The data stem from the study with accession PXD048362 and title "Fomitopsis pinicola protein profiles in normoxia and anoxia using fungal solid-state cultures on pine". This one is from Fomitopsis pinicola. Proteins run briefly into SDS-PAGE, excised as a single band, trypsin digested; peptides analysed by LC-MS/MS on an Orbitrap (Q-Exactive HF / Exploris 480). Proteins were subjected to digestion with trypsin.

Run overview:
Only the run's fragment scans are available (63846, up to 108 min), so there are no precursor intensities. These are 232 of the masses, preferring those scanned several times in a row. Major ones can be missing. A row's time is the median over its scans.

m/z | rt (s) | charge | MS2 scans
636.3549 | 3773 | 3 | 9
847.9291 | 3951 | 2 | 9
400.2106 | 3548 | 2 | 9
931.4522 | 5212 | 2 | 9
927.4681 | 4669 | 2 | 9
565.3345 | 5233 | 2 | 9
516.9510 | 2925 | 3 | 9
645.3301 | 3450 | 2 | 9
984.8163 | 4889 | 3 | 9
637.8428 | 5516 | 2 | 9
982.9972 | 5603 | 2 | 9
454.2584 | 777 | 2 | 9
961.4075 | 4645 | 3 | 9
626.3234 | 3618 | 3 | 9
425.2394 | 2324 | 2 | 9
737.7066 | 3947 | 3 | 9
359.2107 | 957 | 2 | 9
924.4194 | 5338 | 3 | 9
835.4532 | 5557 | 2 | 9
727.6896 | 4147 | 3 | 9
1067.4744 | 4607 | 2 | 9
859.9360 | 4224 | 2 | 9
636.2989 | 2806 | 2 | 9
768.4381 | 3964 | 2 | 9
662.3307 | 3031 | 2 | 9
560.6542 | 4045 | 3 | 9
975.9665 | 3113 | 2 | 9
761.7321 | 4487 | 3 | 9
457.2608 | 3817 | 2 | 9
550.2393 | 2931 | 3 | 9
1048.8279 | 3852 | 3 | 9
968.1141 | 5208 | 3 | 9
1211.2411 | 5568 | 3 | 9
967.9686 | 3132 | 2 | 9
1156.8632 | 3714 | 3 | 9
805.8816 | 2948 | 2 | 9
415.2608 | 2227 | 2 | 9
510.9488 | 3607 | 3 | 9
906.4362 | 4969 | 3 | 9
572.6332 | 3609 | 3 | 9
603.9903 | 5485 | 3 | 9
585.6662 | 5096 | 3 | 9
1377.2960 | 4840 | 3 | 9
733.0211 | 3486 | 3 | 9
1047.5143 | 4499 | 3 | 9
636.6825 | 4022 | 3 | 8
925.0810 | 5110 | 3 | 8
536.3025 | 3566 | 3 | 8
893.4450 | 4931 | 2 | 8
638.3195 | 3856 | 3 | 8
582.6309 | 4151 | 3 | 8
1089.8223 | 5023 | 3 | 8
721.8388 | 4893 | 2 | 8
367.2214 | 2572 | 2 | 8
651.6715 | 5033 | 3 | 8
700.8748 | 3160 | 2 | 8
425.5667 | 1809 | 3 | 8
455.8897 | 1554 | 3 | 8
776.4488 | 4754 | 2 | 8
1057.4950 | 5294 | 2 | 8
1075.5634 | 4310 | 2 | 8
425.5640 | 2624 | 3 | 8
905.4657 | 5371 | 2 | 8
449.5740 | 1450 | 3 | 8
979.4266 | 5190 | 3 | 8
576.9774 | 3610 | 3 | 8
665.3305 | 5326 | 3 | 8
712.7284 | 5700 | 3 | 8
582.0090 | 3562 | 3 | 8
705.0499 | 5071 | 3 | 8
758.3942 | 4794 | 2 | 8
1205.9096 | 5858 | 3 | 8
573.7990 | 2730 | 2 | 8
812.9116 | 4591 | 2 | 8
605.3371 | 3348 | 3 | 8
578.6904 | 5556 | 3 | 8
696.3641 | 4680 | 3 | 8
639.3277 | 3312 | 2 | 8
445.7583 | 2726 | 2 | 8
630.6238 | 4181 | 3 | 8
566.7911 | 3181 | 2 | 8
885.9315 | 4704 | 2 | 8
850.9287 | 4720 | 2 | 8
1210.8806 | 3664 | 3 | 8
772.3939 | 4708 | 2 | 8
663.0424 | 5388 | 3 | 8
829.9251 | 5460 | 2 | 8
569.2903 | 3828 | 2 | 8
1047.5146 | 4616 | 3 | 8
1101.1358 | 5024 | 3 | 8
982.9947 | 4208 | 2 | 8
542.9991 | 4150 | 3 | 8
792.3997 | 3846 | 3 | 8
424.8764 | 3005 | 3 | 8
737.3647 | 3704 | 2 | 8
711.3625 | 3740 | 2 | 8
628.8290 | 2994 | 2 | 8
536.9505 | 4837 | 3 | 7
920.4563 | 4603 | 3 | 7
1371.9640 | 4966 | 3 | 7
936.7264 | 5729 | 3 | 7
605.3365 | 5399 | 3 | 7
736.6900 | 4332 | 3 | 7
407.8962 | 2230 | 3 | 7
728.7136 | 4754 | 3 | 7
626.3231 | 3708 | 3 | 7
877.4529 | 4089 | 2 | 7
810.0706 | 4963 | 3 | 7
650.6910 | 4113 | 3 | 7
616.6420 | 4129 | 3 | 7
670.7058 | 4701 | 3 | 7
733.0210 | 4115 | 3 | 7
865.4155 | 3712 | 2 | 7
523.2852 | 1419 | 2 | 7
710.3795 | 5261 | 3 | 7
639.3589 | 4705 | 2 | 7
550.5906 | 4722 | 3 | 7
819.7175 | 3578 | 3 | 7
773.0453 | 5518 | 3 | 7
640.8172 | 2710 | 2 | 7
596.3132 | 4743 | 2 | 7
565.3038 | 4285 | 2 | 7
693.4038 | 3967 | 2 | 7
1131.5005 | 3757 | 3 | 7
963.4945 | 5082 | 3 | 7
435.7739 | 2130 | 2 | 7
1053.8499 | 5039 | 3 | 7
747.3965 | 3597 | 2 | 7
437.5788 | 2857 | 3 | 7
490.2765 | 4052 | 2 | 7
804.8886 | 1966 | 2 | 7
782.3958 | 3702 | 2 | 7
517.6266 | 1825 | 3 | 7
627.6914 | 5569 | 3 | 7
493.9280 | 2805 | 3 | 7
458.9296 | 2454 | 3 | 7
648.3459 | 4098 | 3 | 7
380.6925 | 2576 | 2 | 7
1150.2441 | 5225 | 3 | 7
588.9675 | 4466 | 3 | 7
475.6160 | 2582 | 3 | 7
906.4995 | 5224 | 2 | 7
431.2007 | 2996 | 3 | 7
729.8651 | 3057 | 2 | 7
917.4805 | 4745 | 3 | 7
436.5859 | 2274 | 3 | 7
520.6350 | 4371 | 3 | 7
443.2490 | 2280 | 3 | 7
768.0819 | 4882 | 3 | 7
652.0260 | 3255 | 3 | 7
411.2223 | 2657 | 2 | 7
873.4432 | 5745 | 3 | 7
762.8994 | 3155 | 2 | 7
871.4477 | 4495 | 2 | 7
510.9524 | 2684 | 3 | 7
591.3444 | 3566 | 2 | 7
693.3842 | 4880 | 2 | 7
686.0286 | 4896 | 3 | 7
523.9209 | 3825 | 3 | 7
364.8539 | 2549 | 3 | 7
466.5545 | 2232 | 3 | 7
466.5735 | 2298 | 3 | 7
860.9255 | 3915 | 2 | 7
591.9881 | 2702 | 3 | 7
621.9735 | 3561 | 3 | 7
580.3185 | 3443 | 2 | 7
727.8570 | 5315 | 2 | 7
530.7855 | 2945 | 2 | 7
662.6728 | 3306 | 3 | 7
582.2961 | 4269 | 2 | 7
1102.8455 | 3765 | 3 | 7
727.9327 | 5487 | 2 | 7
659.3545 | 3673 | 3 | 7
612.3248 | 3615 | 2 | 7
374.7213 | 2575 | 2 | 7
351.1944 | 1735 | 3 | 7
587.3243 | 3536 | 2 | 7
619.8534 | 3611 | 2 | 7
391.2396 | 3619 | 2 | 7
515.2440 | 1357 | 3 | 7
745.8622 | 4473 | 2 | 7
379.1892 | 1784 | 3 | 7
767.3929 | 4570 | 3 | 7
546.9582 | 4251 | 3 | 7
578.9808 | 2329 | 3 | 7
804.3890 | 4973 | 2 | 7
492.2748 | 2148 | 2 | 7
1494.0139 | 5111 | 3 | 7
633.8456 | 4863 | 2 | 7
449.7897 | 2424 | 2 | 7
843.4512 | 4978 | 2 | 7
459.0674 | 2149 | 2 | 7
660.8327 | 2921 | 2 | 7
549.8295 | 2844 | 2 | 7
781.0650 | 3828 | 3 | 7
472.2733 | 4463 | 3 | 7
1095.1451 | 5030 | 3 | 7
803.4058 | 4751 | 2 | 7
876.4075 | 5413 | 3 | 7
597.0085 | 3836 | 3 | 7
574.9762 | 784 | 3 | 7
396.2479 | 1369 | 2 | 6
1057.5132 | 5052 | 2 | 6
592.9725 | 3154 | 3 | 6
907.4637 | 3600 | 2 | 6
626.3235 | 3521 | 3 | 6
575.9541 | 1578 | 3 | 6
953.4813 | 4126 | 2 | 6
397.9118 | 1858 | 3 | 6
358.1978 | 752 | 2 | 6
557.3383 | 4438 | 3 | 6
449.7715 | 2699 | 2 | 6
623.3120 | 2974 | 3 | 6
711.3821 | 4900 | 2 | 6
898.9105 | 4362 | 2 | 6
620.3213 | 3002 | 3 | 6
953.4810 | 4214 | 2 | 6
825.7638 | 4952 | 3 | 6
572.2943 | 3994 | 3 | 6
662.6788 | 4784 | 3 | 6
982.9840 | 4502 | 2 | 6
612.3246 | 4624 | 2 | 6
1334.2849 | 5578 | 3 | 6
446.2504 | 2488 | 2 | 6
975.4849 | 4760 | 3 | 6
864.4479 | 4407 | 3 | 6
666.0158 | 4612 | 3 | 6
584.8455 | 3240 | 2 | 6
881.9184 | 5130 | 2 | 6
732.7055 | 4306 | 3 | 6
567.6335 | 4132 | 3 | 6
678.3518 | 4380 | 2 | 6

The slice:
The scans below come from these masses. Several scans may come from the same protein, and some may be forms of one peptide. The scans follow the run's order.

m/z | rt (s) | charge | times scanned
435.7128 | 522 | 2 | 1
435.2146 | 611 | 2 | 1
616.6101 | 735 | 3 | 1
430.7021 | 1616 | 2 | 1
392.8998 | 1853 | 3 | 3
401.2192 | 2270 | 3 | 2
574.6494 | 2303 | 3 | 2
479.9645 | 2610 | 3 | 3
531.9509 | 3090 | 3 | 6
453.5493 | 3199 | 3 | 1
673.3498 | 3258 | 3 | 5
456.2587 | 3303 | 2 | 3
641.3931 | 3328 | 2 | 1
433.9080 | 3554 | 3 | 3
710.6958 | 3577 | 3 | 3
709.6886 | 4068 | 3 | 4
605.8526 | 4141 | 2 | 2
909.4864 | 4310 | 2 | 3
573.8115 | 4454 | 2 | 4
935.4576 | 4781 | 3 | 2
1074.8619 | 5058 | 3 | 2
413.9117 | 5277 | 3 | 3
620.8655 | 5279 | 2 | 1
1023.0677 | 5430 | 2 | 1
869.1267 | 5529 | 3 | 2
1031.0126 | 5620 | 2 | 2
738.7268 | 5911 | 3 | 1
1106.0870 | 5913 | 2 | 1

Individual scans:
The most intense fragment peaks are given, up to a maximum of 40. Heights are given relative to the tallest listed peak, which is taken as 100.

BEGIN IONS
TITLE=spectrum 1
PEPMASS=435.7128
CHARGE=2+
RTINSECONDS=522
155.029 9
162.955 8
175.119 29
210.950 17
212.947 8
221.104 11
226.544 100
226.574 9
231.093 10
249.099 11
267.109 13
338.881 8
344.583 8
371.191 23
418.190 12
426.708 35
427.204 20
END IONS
Ion assignments: 175.119 y1, 371.191 y6²⁺, 267.109 b2, 249.099 b2-H2O, 426.708 p-H2O²⁺, 427.204 p-NH3²⁺
Top hit: EHDASRR
Posterior probability: 0.50
Alternative assignments: something unlisted - 0.50
Source protein: Uncharacterized protein (FOMPIDRAFT_1026069, S8DQ39, Fomitopsis schrenkii), if the peptide is right

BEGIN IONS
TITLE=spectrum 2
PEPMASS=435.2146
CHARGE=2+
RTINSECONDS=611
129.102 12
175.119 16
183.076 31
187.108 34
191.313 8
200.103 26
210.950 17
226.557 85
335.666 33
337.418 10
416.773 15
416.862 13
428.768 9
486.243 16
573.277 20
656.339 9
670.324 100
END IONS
Ion assignments: 175.119 y1, 486.243 y4, 573.277 y5, 670.324 y6, 335.666 y6²⁺, 200.103 b2, 183.076 b2-NH3
Top hit: AQPSSSHR
Posterior probability: 0.99
Source protein: Uncharacterized protein (FOMPIDRAFT_1026069, S8DQ39, Fomitopsis schrenkii)

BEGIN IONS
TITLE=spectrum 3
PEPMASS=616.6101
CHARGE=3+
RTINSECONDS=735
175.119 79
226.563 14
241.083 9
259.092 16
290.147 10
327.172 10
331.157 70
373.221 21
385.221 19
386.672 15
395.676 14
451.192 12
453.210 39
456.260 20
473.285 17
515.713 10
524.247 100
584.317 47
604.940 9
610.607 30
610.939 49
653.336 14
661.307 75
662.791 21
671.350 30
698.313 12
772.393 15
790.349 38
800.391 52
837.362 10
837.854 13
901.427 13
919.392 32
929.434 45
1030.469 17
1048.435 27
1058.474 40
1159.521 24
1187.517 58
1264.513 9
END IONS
Ion assignments: 175.119 y1, 290.147 y2, 453.210 y3, 524.247 y4, 661.307 y5, 331.157 y5²⁺, 790.349 y6, 395.676 y6²⁺, 919.392 y7, 1048.435 y8, 1264.513 y10, 385.221 b3, 456.260 b4, 584.317 b5, 671.350 b6, 800.391 b7, 929.434 b8, 1058.474 b9, 1187.517 b10, 662.791 b11²⁺, 698.313 b12²⁺, 837.362 b14²⁺, 386.672 y6-H2O²⁺, 451.192 y7-H2O²⁺, 515.713 y8-H2O²⁺, 837.854 y14-NH3²⁺, 653.336 b6-H2O, 327.172 b6-H2O²⁺, 772.393 a7, 1159.521 a10, 610.607 p-H2O³⁺, 610.939 p-NH3³⁺, 241.083 internal EE-H2O, 259.092 internal EE
Top hit: RVEAQSEEEEHAYDR
Posterior probability: 0.99
Source protein: Pyridoxamine 5'-phosphate oxidase Alr4036 family FMN-binding domain-containing protein (FOMPIDRAFT_1042770, S8E380, Fomitopsis schrenkii)

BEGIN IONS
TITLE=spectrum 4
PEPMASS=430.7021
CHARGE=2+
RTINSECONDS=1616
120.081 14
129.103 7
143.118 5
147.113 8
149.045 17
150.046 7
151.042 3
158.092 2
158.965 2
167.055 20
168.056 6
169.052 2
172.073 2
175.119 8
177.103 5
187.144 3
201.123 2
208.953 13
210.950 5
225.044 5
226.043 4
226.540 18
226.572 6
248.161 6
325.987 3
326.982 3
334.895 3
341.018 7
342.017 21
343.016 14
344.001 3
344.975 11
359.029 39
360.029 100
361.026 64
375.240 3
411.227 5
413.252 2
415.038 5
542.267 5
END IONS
Ion assignments: 147.113 y1, 248.161 y2, 411.227 y3, 542.267 y4, 172.073 b3, 129.103 y1-H2O, 120.081 Imm-F
Top hit: GGGFMYTK
Posterior probability: 0.90
Source protein: 3-ketoacyl-CoA thiolase (FOMPIDRAFT_1059682, S8FTH8, Fomitopsis schrenkii)

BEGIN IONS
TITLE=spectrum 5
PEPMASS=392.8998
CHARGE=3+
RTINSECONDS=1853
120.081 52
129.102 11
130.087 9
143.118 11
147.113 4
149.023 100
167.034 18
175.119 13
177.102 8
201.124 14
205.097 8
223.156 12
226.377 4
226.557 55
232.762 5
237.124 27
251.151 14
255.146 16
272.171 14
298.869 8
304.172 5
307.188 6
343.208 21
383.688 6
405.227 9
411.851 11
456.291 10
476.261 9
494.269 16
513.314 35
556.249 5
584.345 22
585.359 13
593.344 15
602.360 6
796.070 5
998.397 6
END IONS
Ion assignments: 175.119 y1, 272.171 y2, 343.208 y3, 456.291 y4, 513.314 y5, 584.345 y6, 251.151 b2, 494.269 b5, 593.344 b6, 255.146 y2-NH3, 304.172 b3-H2O, 405.227 b4-H2O, 476.261 b5-H2O, 223.156 a2
Top hit: HIATAVAGLAPR
Posterior probability: 0.99
Source protein: 3-ketoacyl-CoA thiolase (FOMPIDRAFT_1059682, S8FTH8, Fomitopsis schrenkii)

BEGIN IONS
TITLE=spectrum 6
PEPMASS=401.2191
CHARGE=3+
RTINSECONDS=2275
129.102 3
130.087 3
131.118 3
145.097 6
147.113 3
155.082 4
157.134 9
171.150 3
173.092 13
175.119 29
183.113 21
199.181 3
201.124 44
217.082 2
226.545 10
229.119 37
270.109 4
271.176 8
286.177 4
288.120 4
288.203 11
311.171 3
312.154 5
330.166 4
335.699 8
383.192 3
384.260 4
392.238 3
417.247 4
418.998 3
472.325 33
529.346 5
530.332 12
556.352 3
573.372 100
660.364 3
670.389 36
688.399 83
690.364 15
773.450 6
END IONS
Ion assignments: 147.113 y1, 660.364 y5, 773.450 y6, 129.102 y1-H2O, 130.087 y1-NH3, 173.092 a2, 288.120 a3
Top hit: AEDILDRELK
Posterior probability: 0.90
Source protein: Uncharacterized protein (FOMPIDRAFT_1026069, S8DQ39, Fomitopsis schrenkii)

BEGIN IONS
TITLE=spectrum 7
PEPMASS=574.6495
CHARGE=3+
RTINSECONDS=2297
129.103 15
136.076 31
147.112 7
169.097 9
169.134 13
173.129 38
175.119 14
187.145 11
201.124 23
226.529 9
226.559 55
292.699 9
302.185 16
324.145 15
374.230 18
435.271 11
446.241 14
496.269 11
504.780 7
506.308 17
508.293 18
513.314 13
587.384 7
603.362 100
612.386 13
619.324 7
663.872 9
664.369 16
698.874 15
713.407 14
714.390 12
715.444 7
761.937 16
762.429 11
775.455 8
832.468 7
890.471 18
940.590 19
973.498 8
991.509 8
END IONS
Ion assignments: 175.119 y1, 435.271 y3, 506.308 y4, 603.362 y5, 302.185 y5²⁺, 832.468 y7, 513.314 b4, 612.386 b5, 775.455 b6, 890.471 b7, 496.269 b8²⁺, 714.390 y6-NH3, 169.097 internal PA, 136.076 Imm-Y
Top hit: KRVEVYDTQPAFLR
Posterior probability: 0.99
Source protein: Pyridoxamine 5'-phosphate oxidase Alr4036 family FMN-binding domain-containing protein (FOMPIDRAFT_1042770, S8E380, Fomitopsis schrenkii)

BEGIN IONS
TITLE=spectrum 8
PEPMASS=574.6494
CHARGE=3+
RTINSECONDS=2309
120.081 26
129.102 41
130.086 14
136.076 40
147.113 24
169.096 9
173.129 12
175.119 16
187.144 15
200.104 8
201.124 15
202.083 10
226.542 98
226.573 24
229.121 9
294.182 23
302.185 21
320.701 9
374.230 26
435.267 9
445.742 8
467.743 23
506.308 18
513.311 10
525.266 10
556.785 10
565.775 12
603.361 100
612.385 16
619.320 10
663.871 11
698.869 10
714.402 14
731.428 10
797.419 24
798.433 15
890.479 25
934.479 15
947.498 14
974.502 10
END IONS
The same precursor as scan 7 and at about the same time. Shared peaks include scan 7's b4, b5, b7, y1, y3, y4, y5 and y5²⁺.
Ion assignments: 175.119 y1, 435.267 y3, 506.308 y4, 603.361 y5, 302.185 y5²⁺, 731.428 y6, 947.498 y8, 797.419 y13²⁺, 513.311 b4, 612.385 b5, 890.479 b7, 445.742 b7²⁺, 714.402 y6-NH3, 974.502 b8-NH3, 169.096 internal PA, 201.124 internal VE-CO, 229.121 internal VE, 120.081 Imm-F, 136.076 Imm-Y
Top hit: KRVEVYDTQPAFLR
Posterior probability: 0.99
Source protein: Pyridoxamine 5'-phosphate oxidase Alr4036 family FMN-binding domain-containing protein (FOMPIDRAFT_1042770, S8E380, Fomitopsis schrenkii)

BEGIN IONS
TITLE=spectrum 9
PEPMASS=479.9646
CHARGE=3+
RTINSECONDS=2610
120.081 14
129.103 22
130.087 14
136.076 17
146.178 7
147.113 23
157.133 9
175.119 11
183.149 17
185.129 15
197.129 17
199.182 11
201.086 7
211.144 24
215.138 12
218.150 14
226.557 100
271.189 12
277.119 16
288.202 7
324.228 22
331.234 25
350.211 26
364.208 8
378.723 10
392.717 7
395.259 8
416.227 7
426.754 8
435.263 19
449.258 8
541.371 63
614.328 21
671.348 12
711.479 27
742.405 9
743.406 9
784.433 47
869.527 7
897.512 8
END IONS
Ion assignments: 147.113 y1, 218.150 y2, 331.234 y3, 541.371 y5, 271.189 y5²⁺, 711.479 y7, 614.328 b5, 364.208 b6²⁺, 784.433 b7, 392.717 b7²⁺, 897.512 b8, 449.258 b8²⁺, 129.103 y1-H2O, 130.087 y1-NH3, 324.228 internal LPI
Top hit: RKAEELGLPILAK
Posterior probability: 0.99
Source protein: 3-ketoacyl-CoA thiolase (FOMPIDRAFT_1059682, S8FTH8, Fomitopsis schrenkii)

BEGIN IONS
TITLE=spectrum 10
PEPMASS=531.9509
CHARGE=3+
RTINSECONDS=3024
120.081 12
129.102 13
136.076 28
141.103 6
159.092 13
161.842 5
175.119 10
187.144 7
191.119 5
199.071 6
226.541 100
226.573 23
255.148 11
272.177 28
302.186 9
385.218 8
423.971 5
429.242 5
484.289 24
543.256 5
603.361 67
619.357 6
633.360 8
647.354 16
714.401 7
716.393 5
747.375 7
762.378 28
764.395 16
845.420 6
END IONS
Compared with scan 8, this peptide measures about 128.10 Da lighter. Shared peaks include that scan's y1, y5 and y5²⁺. Shifted by that mass: scan 8's b4 to 385.218 (b3 here), b5 to 484.289 (b4 here), b7 to 762.378 (b6 here).
Ion assignments: 175.119 y1, 603.361 y5, 302.186 y5²⁺, 385.218 b3, 484.289 b4, 647.354 b5, 762.378 b6, 714.401 y6-NH3, 120.081 b2-NH3²⁺, 845.420 b7-H2O, 619.357 a5, 136.076 Imm-Y
Top hit: RVEVYDTQPAFLR
Posterior probability: 0.99
Source protein: Pyridoxamine 5'-phosphate oxidase Alr4036 family FMN-binding domain-containing protein (FOMPIDRAFT_1042770, S8E380, Fomitopsis schrenkii)

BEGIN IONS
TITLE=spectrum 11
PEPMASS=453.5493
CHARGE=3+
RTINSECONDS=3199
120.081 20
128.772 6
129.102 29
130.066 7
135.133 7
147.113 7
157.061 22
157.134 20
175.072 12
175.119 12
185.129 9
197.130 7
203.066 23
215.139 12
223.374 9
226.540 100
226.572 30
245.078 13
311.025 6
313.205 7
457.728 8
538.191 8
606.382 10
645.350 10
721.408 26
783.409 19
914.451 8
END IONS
Ion assignments: 147.113 y1, 783.409 y6, 914.451 y7, 457.728 y7²⁺, 203.066 b2, 129.102 y1-H2O, 175.072 a2, 120.081 Imm-F
Top hit: SDELMTEMFKK
Posterior probability: 0.90
Source protein: 3-ketoacyl-CoA thiolase (FOMPIDRAFT_1059682, S8FTH8, Fomitopsis schrenkii)

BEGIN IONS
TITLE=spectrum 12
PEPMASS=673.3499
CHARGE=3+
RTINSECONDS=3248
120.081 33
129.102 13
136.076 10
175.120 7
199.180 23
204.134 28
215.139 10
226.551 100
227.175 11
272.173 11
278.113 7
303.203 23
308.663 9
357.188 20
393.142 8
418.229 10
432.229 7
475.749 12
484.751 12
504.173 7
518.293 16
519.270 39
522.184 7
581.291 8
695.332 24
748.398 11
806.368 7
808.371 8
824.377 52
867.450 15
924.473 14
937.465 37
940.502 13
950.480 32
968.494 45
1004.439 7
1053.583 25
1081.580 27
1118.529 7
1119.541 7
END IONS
Ion assignments: 204.134 y2, 303.203 y3, 418.229 y4, 581.291 y5, 695.332 y6, 824.377 y7, 937.465 y8, 519.270 b5, 308.663 b6²⁺, 357.188 b7²⁺, 867.450 b9, 968.494 b10, 484.751 b10²⁺, 1081.580 b11, 129.102 y1-H2O, 806.368 y7-H2O, 950.480 b10-H2O, 475.749 b10-H2O²⁺, 940.502 a10, 1053.583 a11, 199.180 internal II-CO, 215.139 internal TI, 227.175 internal II, 278.113 internal NY, 393.142 internal NYD, 522.184 internal ENYD, 120.081 Imm-F, 136.076 Imm-Y
Top hit: SGFARPPPGTIIENYDVGK
Posterior probability: 0.99
Source protein: Pyridoxamine 5'-phosphate oxidase Alr4036 family FMN-binding domain-containing protein (FOMPIDRAFT_1042770, S8E380, Fomitopsis schrenkii)

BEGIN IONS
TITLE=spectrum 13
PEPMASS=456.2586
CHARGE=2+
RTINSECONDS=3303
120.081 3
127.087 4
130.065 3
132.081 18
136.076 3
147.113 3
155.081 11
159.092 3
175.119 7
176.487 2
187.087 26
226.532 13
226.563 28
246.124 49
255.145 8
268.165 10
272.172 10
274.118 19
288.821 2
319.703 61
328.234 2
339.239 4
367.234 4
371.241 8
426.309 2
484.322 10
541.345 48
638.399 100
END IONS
Ion assignments: 175.119 y1, 272.172 y2, 371.241 y3, 484.322 y4, 541.345 y5, 638.399 y6, 319.703 y6²⁺, 274.118 b2, 255.145 y2-NH3, 246.124 a2, 127.087 internal PG-CO, 155.081 internal PG, 268.165 internal PGL, 367.234 internal PGLV, 159.092 Imm-W
Top hit: SWPGLVPR
Posterior probability: 0.99
Source protein: Pyridoxamine 5'-phosphate oxidase Alr4036 family FMN-binding domain-containing protein (FOMPIDRAFT_1042770, S8E380, Fomitopsis schrenkii)

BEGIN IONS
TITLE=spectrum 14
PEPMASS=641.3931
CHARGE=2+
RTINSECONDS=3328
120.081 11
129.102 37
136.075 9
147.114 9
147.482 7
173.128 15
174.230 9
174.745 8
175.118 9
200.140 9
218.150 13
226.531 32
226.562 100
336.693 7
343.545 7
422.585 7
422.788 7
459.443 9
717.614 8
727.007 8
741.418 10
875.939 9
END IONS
Compared with scan 9, the neutral mass is about 156.10 Da lighter. Recurring here: scan 9's y1 and y2. Moved by the same mass: scan 9's b8 to 741.418 (b7 here).
Ion assignments: 147.114 y1, 218.150 y2, 200.140 b2, 741.418 b7, 129.102 y1-H2O
Top hit: KAEELGLPILAK
Posterior probability: 0.90
Source protein: 3-ketoacyl-CoA thiolase (FOMPIDRAFT_1059682, S8FTH8, Fomitopsis schrenkii)

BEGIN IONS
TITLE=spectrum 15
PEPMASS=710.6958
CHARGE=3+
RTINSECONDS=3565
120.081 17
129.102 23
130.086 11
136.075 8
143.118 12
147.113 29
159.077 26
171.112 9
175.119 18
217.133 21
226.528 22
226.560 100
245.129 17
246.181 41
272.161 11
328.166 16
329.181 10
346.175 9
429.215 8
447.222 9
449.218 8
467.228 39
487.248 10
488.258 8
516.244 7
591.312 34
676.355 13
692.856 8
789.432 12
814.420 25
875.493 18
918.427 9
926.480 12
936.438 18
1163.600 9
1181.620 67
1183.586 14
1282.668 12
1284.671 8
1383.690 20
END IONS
Ion assignments: 147.113 y1, 246.181 y2, 789.432 y7, 1181.620 y11, 591.312 y11²⁺, 1282.668 y12, 814.420 y15²⁺, 159.077 b2, 272.161 b3, 329.181 b4, 129.102 y1-H2O, 130.086 y1-NH3, 1163.600 y11-H2O, 143.118 internal GL-CO, 171.112 internal GL, 217.133 internal PF-CO, 245.129 internal PF, 328.166 internal PFT-H2O, 346.175 internal PFT, 447.222 internal PFTT, 120.081 Imm-F
Top hit: TGLGSSPFTTPGTHVSVED(+14.02)VK
Posterior probability: 0.40
Alternative assignments: TGLGSSPFTTPGTHVSVE(+14.02)DVK - 0.25; something unlisted - 0.35
Source protein: Cytochrome b-c1 complex subunit 2, mitochondrial (FOMPIDRAFT_1023992, S8E5T2, Fomitopsis schrenkii), if the peptide is right

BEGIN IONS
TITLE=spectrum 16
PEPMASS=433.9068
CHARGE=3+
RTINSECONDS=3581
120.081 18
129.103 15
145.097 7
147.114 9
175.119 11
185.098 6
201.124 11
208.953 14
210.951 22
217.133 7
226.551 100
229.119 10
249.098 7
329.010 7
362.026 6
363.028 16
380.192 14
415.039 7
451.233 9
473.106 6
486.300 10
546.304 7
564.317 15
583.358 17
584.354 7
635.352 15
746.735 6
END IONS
Ion assignments: 175.119 y1, 635.352 y5, 380.192 b3, 451.233 b4, 564.317 b5, 249.098 b2-H2O, 546.304 b5-H2O, 120.081 Imm-F
Top hit: EHLALTAEFLR
Posterior probability: 0.99
Source protein: Cytochrome b-c1 complex subunit 2, mitochondrial (FOMPIDRAFT_1023992, S8E5T2, Fomitopsis schrenkii)

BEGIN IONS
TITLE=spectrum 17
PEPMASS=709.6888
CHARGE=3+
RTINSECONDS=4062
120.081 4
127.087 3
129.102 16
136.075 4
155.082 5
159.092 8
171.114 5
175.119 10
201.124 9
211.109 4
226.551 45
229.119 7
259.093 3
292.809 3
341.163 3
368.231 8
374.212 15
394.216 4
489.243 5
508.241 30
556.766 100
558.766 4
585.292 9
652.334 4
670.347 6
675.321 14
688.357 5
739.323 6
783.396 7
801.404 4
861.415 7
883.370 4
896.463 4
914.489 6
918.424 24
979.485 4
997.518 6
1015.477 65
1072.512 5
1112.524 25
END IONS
Ion assignments: 175.119 y1, 374.212 y3, 489.243 y4, 675.321 y5, 861.415 y6, 918.424 y7, 1015.477 y8, 508.241 y8²⁺, 1112.524 y9, 556.766 y9²⁺, 229.119 b2, 801.404 b7, 914.489 b8, 211.109 b2-H2O, 783.396 b7-H2O, 896.463 b8-H2O, 997.518 b9-H2O, 201.124 a2, 127.087 internal PG-CO, 155.082 internal PG, 259.093 internal EE, 341.163 internal PGW, 739.323 internal PPGWWD, 159.092 Imm-W
Top hit: EVVKEESLTPPGWWDQAR
Posterior probability: 0.99
Source protein: Uncharacterized protein (FOMPIDRAFT_1026069, S8DQ39, Fomitopsis schrenkii)

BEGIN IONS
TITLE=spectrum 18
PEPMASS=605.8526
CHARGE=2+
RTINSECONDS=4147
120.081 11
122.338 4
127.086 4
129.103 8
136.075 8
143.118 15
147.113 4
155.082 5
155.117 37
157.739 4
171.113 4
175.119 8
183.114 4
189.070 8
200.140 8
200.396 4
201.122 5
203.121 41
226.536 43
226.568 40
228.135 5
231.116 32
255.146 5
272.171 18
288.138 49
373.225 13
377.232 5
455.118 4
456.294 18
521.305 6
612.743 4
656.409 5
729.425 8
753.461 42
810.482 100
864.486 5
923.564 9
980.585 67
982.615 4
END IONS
Ion assignments: 175.119 y1, 272.171 y2, 456.294 y4, 656.409 y6, 753.461 y7, 377.232 y7²⁺, 810.482 y8, 923.564 y9, 980.585 y10, 231.116 b2, 288.138 b3, 255.146 y2-NH3, 203.121 a2, 127.086 internal GP-CO, 143.118 internal GI-CO, 155.082 internal GP, 171.113 internal GI, 183.114 internal SI-H2O, 189.070 internal MG, 201.122 internal SI, 228.135 internal GIG
Top hit: VMGIGPSIAIPR
Posterior probability: 0.99
Source protein: 3-ketoacyl-CoA thiolase (FOMPIDRAFT_1059682, S8FTH8, Fomitopsis schrenkii)

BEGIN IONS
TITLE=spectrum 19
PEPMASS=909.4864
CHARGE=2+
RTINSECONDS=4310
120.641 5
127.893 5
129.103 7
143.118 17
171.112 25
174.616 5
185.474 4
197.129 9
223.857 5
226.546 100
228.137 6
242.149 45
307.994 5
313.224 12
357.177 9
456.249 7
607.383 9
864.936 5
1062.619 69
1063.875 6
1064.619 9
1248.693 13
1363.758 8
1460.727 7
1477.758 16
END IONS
Ion assignments: 607.383 y5, 1062.619 y10, 1248.693 y12, 1477.758 y14, 171.112 b2, 242.149 b3, 456.249 b5, 129.103 y1-H2O, 1460.727 y14-NH3, 143.118 a2, 357.177 internal AAVD
Top hit: VAAVDNGEPTSAVTFLVK
Posterior probability: 0.90
Source protein: Cytochrome b-c1 complex subunit 2, mitochondrial (FOMPIDRAFT_1023992, S8E5T2, Fomitopsis schrenkii)

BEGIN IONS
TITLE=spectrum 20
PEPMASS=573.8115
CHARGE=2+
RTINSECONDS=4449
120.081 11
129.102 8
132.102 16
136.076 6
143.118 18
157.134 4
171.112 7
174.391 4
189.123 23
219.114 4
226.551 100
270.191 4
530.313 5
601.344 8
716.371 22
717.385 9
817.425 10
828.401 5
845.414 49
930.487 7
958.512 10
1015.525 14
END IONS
Ion assignments: 132.102 y1, 189.123 y2, 270.191 b2, 530.313 b4, 601.344 b5, 716.371 b6, 845.414 b7, 958.512 b8, 1015.525 b9, 171.112 y2-H2O, 828.401 b7-NH3, 817.425 a7, 136.076 Imm-Y
Top hit: RLPYADELGL
Posterior probability: 0.99
Source protein: Cytochrome b-c1 complex subunit 2, mitochondrial (FOMPIDRAFT_1023992, S8E5T2, Fomitopsis schrenkii)

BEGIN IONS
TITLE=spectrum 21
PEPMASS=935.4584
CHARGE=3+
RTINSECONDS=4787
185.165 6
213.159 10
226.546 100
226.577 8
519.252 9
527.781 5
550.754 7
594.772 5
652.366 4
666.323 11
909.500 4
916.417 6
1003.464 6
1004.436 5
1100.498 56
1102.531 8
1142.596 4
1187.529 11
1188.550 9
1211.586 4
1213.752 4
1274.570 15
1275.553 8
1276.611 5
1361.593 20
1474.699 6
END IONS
Ion assignments: 519.252 y5, 666.323 y6, 916.417 y8, 1003.464 y9, 1100.498 y10, 550.754 y10²⁺, 1187.529 y11, 1274.570 y12, 1361.593 y13, 1474.699 y14, 213.159 b2, 1142.596 b12, 652.366 b6-H2O, 909.500 b9-H2O, 185.165 a2
Top hit: LVEQSLGSLSGASTLSSSPSSYFGGETR
Posterior probability: 0.90
Source protein: Cytochrome b-c1 complex subunit 2, mitochondrial (FOMPIDRAFT_1023992, S8E5T2, Fomitopsis schrenkii)

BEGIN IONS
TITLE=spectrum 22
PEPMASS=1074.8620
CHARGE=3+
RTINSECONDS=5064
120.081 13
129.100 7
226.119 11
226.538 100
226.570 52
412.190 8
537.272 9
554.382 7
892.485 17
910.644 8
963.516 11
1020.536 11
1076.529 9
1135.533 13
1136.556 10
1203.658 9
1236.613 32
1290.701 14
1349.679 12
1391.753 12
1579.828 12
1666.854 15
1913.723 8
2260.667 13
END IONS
Ion assignments: 892.485 y8, 963.516 y9, 1020.536 y10, 1236.613 y12, 120.081 Imm-F
Top hit: SAFPQWKPSQTTGGNASQITDGAAAVMLMTR
Posterior probability: 0.60
Alternative assignments: something unlisted - 0.40
Source protein: 3-ketoacyl-CoA thiolase (FOMPIDRAFT_1059682, S8FTH8, Fomitopsis schrenkii), if the peptide is right

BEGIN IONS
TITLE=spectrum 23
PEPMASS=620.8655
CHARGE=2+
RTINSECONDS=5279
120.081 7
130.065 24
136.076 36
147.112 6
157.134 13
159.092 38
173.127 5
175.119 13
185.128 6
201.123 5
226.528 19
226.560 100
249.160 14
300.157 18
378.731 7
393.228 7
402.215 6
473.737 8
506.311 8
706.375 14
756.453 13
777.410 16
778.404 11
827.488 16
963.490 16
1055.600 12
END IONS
Ion assignments: 175.119 y1, 393.228 y3, 506.311 y4, 756.453 y6, 378.731 y6²⁺, 827.488 y7, 1055.600 y9, 185.128 b2, 300.157 b3, 157.134 a2, 120.081 Imm-F
Top hit: ALDLAHLLAFR via the M+1 peak
Posterior probability: 0.70
Alternative assignments: ALDLAHLIAFR via the M+1 peak - 0.30
Source protein: Cytochrome b-c1 complex subunit 2, mitochondrial (FOMPIDRAFT_1023992, S8E5T2, Fomitopsis schrenkii)

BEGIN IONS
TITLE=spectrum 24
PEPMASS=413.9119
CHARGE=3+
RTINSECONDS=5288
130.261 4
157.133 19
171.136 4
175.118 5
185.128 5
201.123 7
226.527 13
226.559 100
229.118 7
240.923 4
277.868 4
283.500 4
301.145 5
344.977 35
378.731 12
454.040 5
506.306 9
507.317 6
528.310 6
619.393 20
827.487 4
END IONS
Ion assignments: 175.118 y1, 506.306 y4, 619.393 y5, 378.731 y6²⁺, 827.487 y7, 528.310 y9²⁺, 185.128 b2, 157.133 a2
Top hit: ALDLAHLLAFR
Posterior probability: 0.75
Alternative assignments: ALDLAHLIAFR - 0.25
Source protein: Cytochrome b-c1 complex subunit 2, mitochondrial (FOMPIDRAFT_1023992, S8E5T2, Fomitopsis schrenkii)

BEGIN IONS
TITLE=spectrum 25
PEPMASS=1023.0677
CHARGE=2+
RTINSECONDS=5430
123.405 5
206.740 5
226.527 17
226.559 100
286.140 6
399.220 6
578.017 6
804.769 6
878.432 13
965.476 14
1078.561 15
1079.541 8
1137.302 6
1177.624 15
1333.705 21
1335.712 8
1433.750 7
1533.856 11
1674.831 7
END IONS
Ion assignments: 878.432 y8, 965.476 y9, 1078.561 y10, 1177.624 y11, 1333.705 y13, 1533.856 y15, 399.220 b4, 286.140 internal IGD
Top hit: LIGDITVGVVLSPAATYEAR
Posterior probability: 0.90
Source protein: 3-ketoacyl-CoA thiolase (FOMPIDRAFT_1059682, S8FTH8, Fomitopsis schrenkii)

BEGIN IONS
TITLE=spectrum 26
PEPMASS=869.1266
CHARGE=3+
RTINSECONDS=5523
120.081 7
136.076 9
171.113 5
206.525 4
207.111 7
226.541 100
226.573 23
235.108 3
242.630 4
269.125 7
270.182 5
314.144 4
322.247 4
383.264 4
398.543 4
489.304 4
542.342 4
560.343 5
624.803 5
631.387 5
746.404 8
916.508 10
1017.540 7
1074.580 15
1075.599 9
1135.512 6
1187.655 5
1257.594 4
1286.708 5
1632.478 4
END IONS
Ion assignments: 489.304 y4, 560.343 y5, 631.387 y6, 746.404 y7, 916.508 y9, 1017.540 y10, 1074.580 y11, 1187.655 y12, 1286.708 y13, 235.108 b2, 1135.512 b11, 207.111 a2, 269.125 internal PGN, 270.182 internal VLG, 314.144 internal AQN, 120.081 Imm-F, 136.076 Imm-Y
Top hit: AYAQNAFTPGNLAVLGTGIDAATLQK
Posterior probability: 0.90
Source protein: Cytochrome b-c1 complex subunit 2, mitochondrial (FOMPIDRAFT_1023992, S8E5T2, Fomitopsis schrenkii)

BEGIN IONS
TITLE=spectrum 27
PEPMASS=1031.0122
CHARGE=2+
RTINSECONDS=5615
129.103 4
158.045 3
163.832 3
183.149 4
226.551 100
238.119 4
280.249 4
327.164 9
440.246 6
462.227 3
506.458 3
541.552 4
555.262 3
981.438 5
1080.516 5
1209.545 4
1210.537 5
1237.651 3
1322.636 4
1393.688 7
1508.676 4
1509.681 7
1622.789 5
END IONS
Ion assignments: -
Top hit: no confident match

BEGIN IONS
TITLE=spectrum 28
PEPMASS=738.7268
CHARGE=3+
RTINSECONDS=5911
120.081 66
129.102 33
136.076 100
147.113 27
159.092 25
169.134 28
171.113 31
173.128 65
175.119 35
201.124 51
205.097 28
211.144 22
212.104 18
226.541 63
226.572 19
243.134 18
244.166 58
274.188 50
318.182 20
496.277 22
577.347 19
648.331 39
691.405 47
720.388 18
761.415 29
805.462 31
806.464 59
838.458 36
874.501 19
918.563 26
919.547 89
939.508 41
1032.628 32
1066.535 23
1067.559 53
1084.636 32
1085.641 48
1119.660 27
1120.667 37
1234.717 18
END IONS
Ion assignments: 175.119 y1, 274.188 y2, 648.331 y6, 761.415 y7, 874.501 y8, 1084.636 y10, 205.097 b2, 318.182 b3, 120.081 Imm-F, 1085.641 y10+i
Top hit: GFLEPDGSPNLPLLLSATDVR via the M+3 peak
Posterior probability: 0.55
Alternative assignments: GFLEPDGSPN(+0.98)LPLLLSATDVR via the M+2 peak - 0.35
Source protein: Pyridoxamine 5'-phosphate oxidase Alr4036 family FMN-binding domain-containing protein (FOMPIDRAFT_1042770, S8E380, Fomitopsis schrenkii)

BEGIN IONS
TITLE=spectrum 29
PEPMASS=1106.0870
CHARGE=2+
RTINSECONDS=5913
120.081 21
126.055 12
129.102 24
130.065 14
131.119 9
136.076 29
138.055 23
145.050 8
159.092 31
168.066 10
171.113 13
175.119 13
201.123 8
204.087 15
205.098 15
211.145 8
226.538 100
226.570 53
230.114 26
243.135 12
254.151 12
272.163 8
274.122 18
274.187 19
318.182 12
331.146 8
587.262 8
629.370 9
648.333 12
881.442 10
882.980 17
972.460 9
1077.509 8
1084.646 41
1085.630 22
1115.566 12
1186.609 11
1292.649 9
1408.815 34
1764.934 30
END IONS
Ion assignments: 175.119 y1, 274.187 y2, 648.333 y6, 1084.646 y10, 1408.815 y13, 1764.934 y17, 882.980 y17²⁺, 205.098 b2, 318.182 b3, 254.151 internal LSA-H2O, 272.163 internal LSA, 120.081 Imm-F
Top hit: GFLEPDGSPNLPLLLSATDVR
Posterior probability: 0.90
Source protein: Pyridoxamine 5'-phosphate oxidase Alr4036 family FMN-binding domain-containing protein (FOMPIDRAFT_1042770, S8E380, Fomitopsis schrenkii)

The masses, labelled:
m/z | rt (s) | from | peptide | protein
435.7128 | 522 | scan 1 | EHDASRR (only a guess) | Uncharacterized protein (S8DQ39), if the peptide is right
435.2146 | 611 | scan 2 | AQPSSSHR | Uncharacterized protein (S8DQ39)
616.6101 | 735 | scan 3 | RVEAQSEEEEHAYDR | Pyridoxamine 5'-phosphate oxidase Alr4036 family FMN-binding domain-containing protein (S8E380)
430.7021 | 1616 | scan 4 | GGGFMYTK | 3-ketoacyl-CoA thiolase (S8FTH8)
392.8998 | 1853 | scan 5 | HIATAVAGLAPR | 3-ketoacyl-CoA thiolase (S8FTH8)
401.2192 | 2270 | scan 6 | AEDILDRELK | Uncharacterized protein (S8DQ39)
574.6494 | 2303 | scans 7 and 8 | KRVEVYDTQPAFLR | Pyridoxamine 5'-phosphate oxidase Alr4036 family FMN-binding domain-containing protein (S8E380)
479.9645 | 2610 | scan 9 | RKAEELGLPILAK | 3-ketoacyl-CoA thiolase (S8FTH8)
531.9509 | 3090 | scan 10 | RVEVYDTQPAFLR | Pyridoxamine 5'-phosphate oxidase Alr4036 family FMN-binding domain-containing protein (S8E380)
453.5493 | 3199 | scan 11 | SDELMTEMFKK | 3-ketoacyl-CoA thiolase (S8FTH8)
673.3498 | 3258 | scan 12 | SGFARPPPGTIIENYDVGK | Pyridoxamine 5'-phosphate oxidase Alr4036 family FMN-binding domain-containing protein (S8E380)
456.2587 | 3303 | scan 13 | SWPGLVPR | Pyridoxamine 5'-phosphate oxidase Alr4036 family FMN-binding domain-containing protein (S8E380)
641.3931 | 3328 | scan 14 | KAEELGLPILAK | 3-ketoacyl-CoA thiolase (S8FTH8)
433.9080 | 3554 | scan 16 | EHLALTAEFLR | Cytochrome b-c1 complex subunit 2, mitochondrial (S8E5T2)
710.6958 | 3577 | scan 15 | TGLGSSPFTTPGTHVSVED(+14.02)VK (only a guess) | Cytochrome b-c1 complex subunit 2, mitochondrial (S8E5T2), if the peptide is right
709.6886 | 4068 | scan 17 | EVVKEESLTPPGWWDQAR | Uncharacterized protein (S8DQ39)
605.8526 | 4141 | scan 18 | VMGIGPSIAIPR | 3-ketoacyl-CoA thiolase (S8FTH8)
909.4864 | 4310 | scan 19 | VAAVDNGEPTSAVTFLVK | Cytochrome b-c1 complex subunit 2, mitochondrial (S8E5T2)
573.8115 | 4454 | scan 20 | RLPYADELGL | Cytochrome b-c1 complex subunit 2, mitochondrial (S8E5T2)
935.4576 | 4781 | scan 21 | LVEQSLGSLSGASTLSSSPSSYFGGETR | Cytochrome b-c1 complex subunit 2, mitochondrial (S8E5T2)
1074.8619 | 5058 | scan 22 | SAFPQWKPSQTTGGNASQITDGAAAVMLMTR (uncertain) | 3-ketoacyl-CoA thiolase (S8FTH8), if the peptide is right
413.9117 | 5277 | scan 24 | ALDLAHLLAFR (I or L uncertain) | Cytochrome b-c1 complex subunit 2, mitochondrial (S8E5T2)
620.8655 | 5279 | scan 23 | ALDLAHLLAFR via the M+1 peak (I or L uncertain) | Cytochrome b-c1 complex subunit 2, mitochondrial (S8E5T2)
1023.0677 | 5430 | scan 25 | LIGDITVGVVLSPAATYEAR | 3-ketoacyl-CoA thiolase (S8FTH8)
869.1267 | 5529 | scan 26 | AYAQNAFTPGNLAVLGTGIDAATLQK | Cytochrome b-c1 complex subunit 2, mitochondrial (S8E5T2)
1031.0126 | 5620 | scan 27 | unassigned | -
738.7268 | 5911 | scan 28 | GFLEPDGSPNLPLLLSATDVR via the M+3 peak (uncertain) | Pyridoxamine 5'-phosphate oxidase Alr4036 family FMN-binding domain-containing protein (S8E380)
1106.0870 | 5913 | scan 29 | GFLEPDGSPNLPLLLSATDVR | Pyridoxamine 5'-phosphate oxidase Alr4036 family FMN-binding domain-containing protein (S8E380)

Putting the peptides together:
- Scans 2, 6 and 17: 3 peptides of Uncharacterized protein (FOMPIDRAFT_1026069, S8DQ39, Fomitopsis schrenkii). These scans cover residues 2-9, 141-158 and 161-170 of its 353 residues. Scan 1 may belong here too.
- Scans 3, 7, 8, 10, 12, 13, 28 and 29: 6 peptides of Pyridoxamine 5'-phosphate oxidase Alr4036 family FMN-binding domain-containing protein (FOMPIDRAFT_1042770, S8E380, Fomitopsis schrenkii). These scans cover residues 46-66 and 133-188 of its 232 residues.
- Scans 4, 5, 9, 11, 14, 18 and 25: 7 peptides of 3-ketoacyl-CoA thiolase (FOMPIDRAFT_1059682, S8FTH8, Fomitopsis schrenkii). These scans cover residues 46-64, 75-94 and 287-323 of its 420 residues. Scan 22 may belong here too.
- Scans 16, 19, 20, 21, 23, 24 and 26: 6 peptides of Cytochrome b-c1 complex subunit 2, mitochondrial (FOMPIDRAFT_1023992, S8E5T2, Fomitopsis schrenkii). These scans cover residues 30-47, 96-106, 153-163, 185-238 and 414-423 of its 423 residues. Scan 15 may belong here too.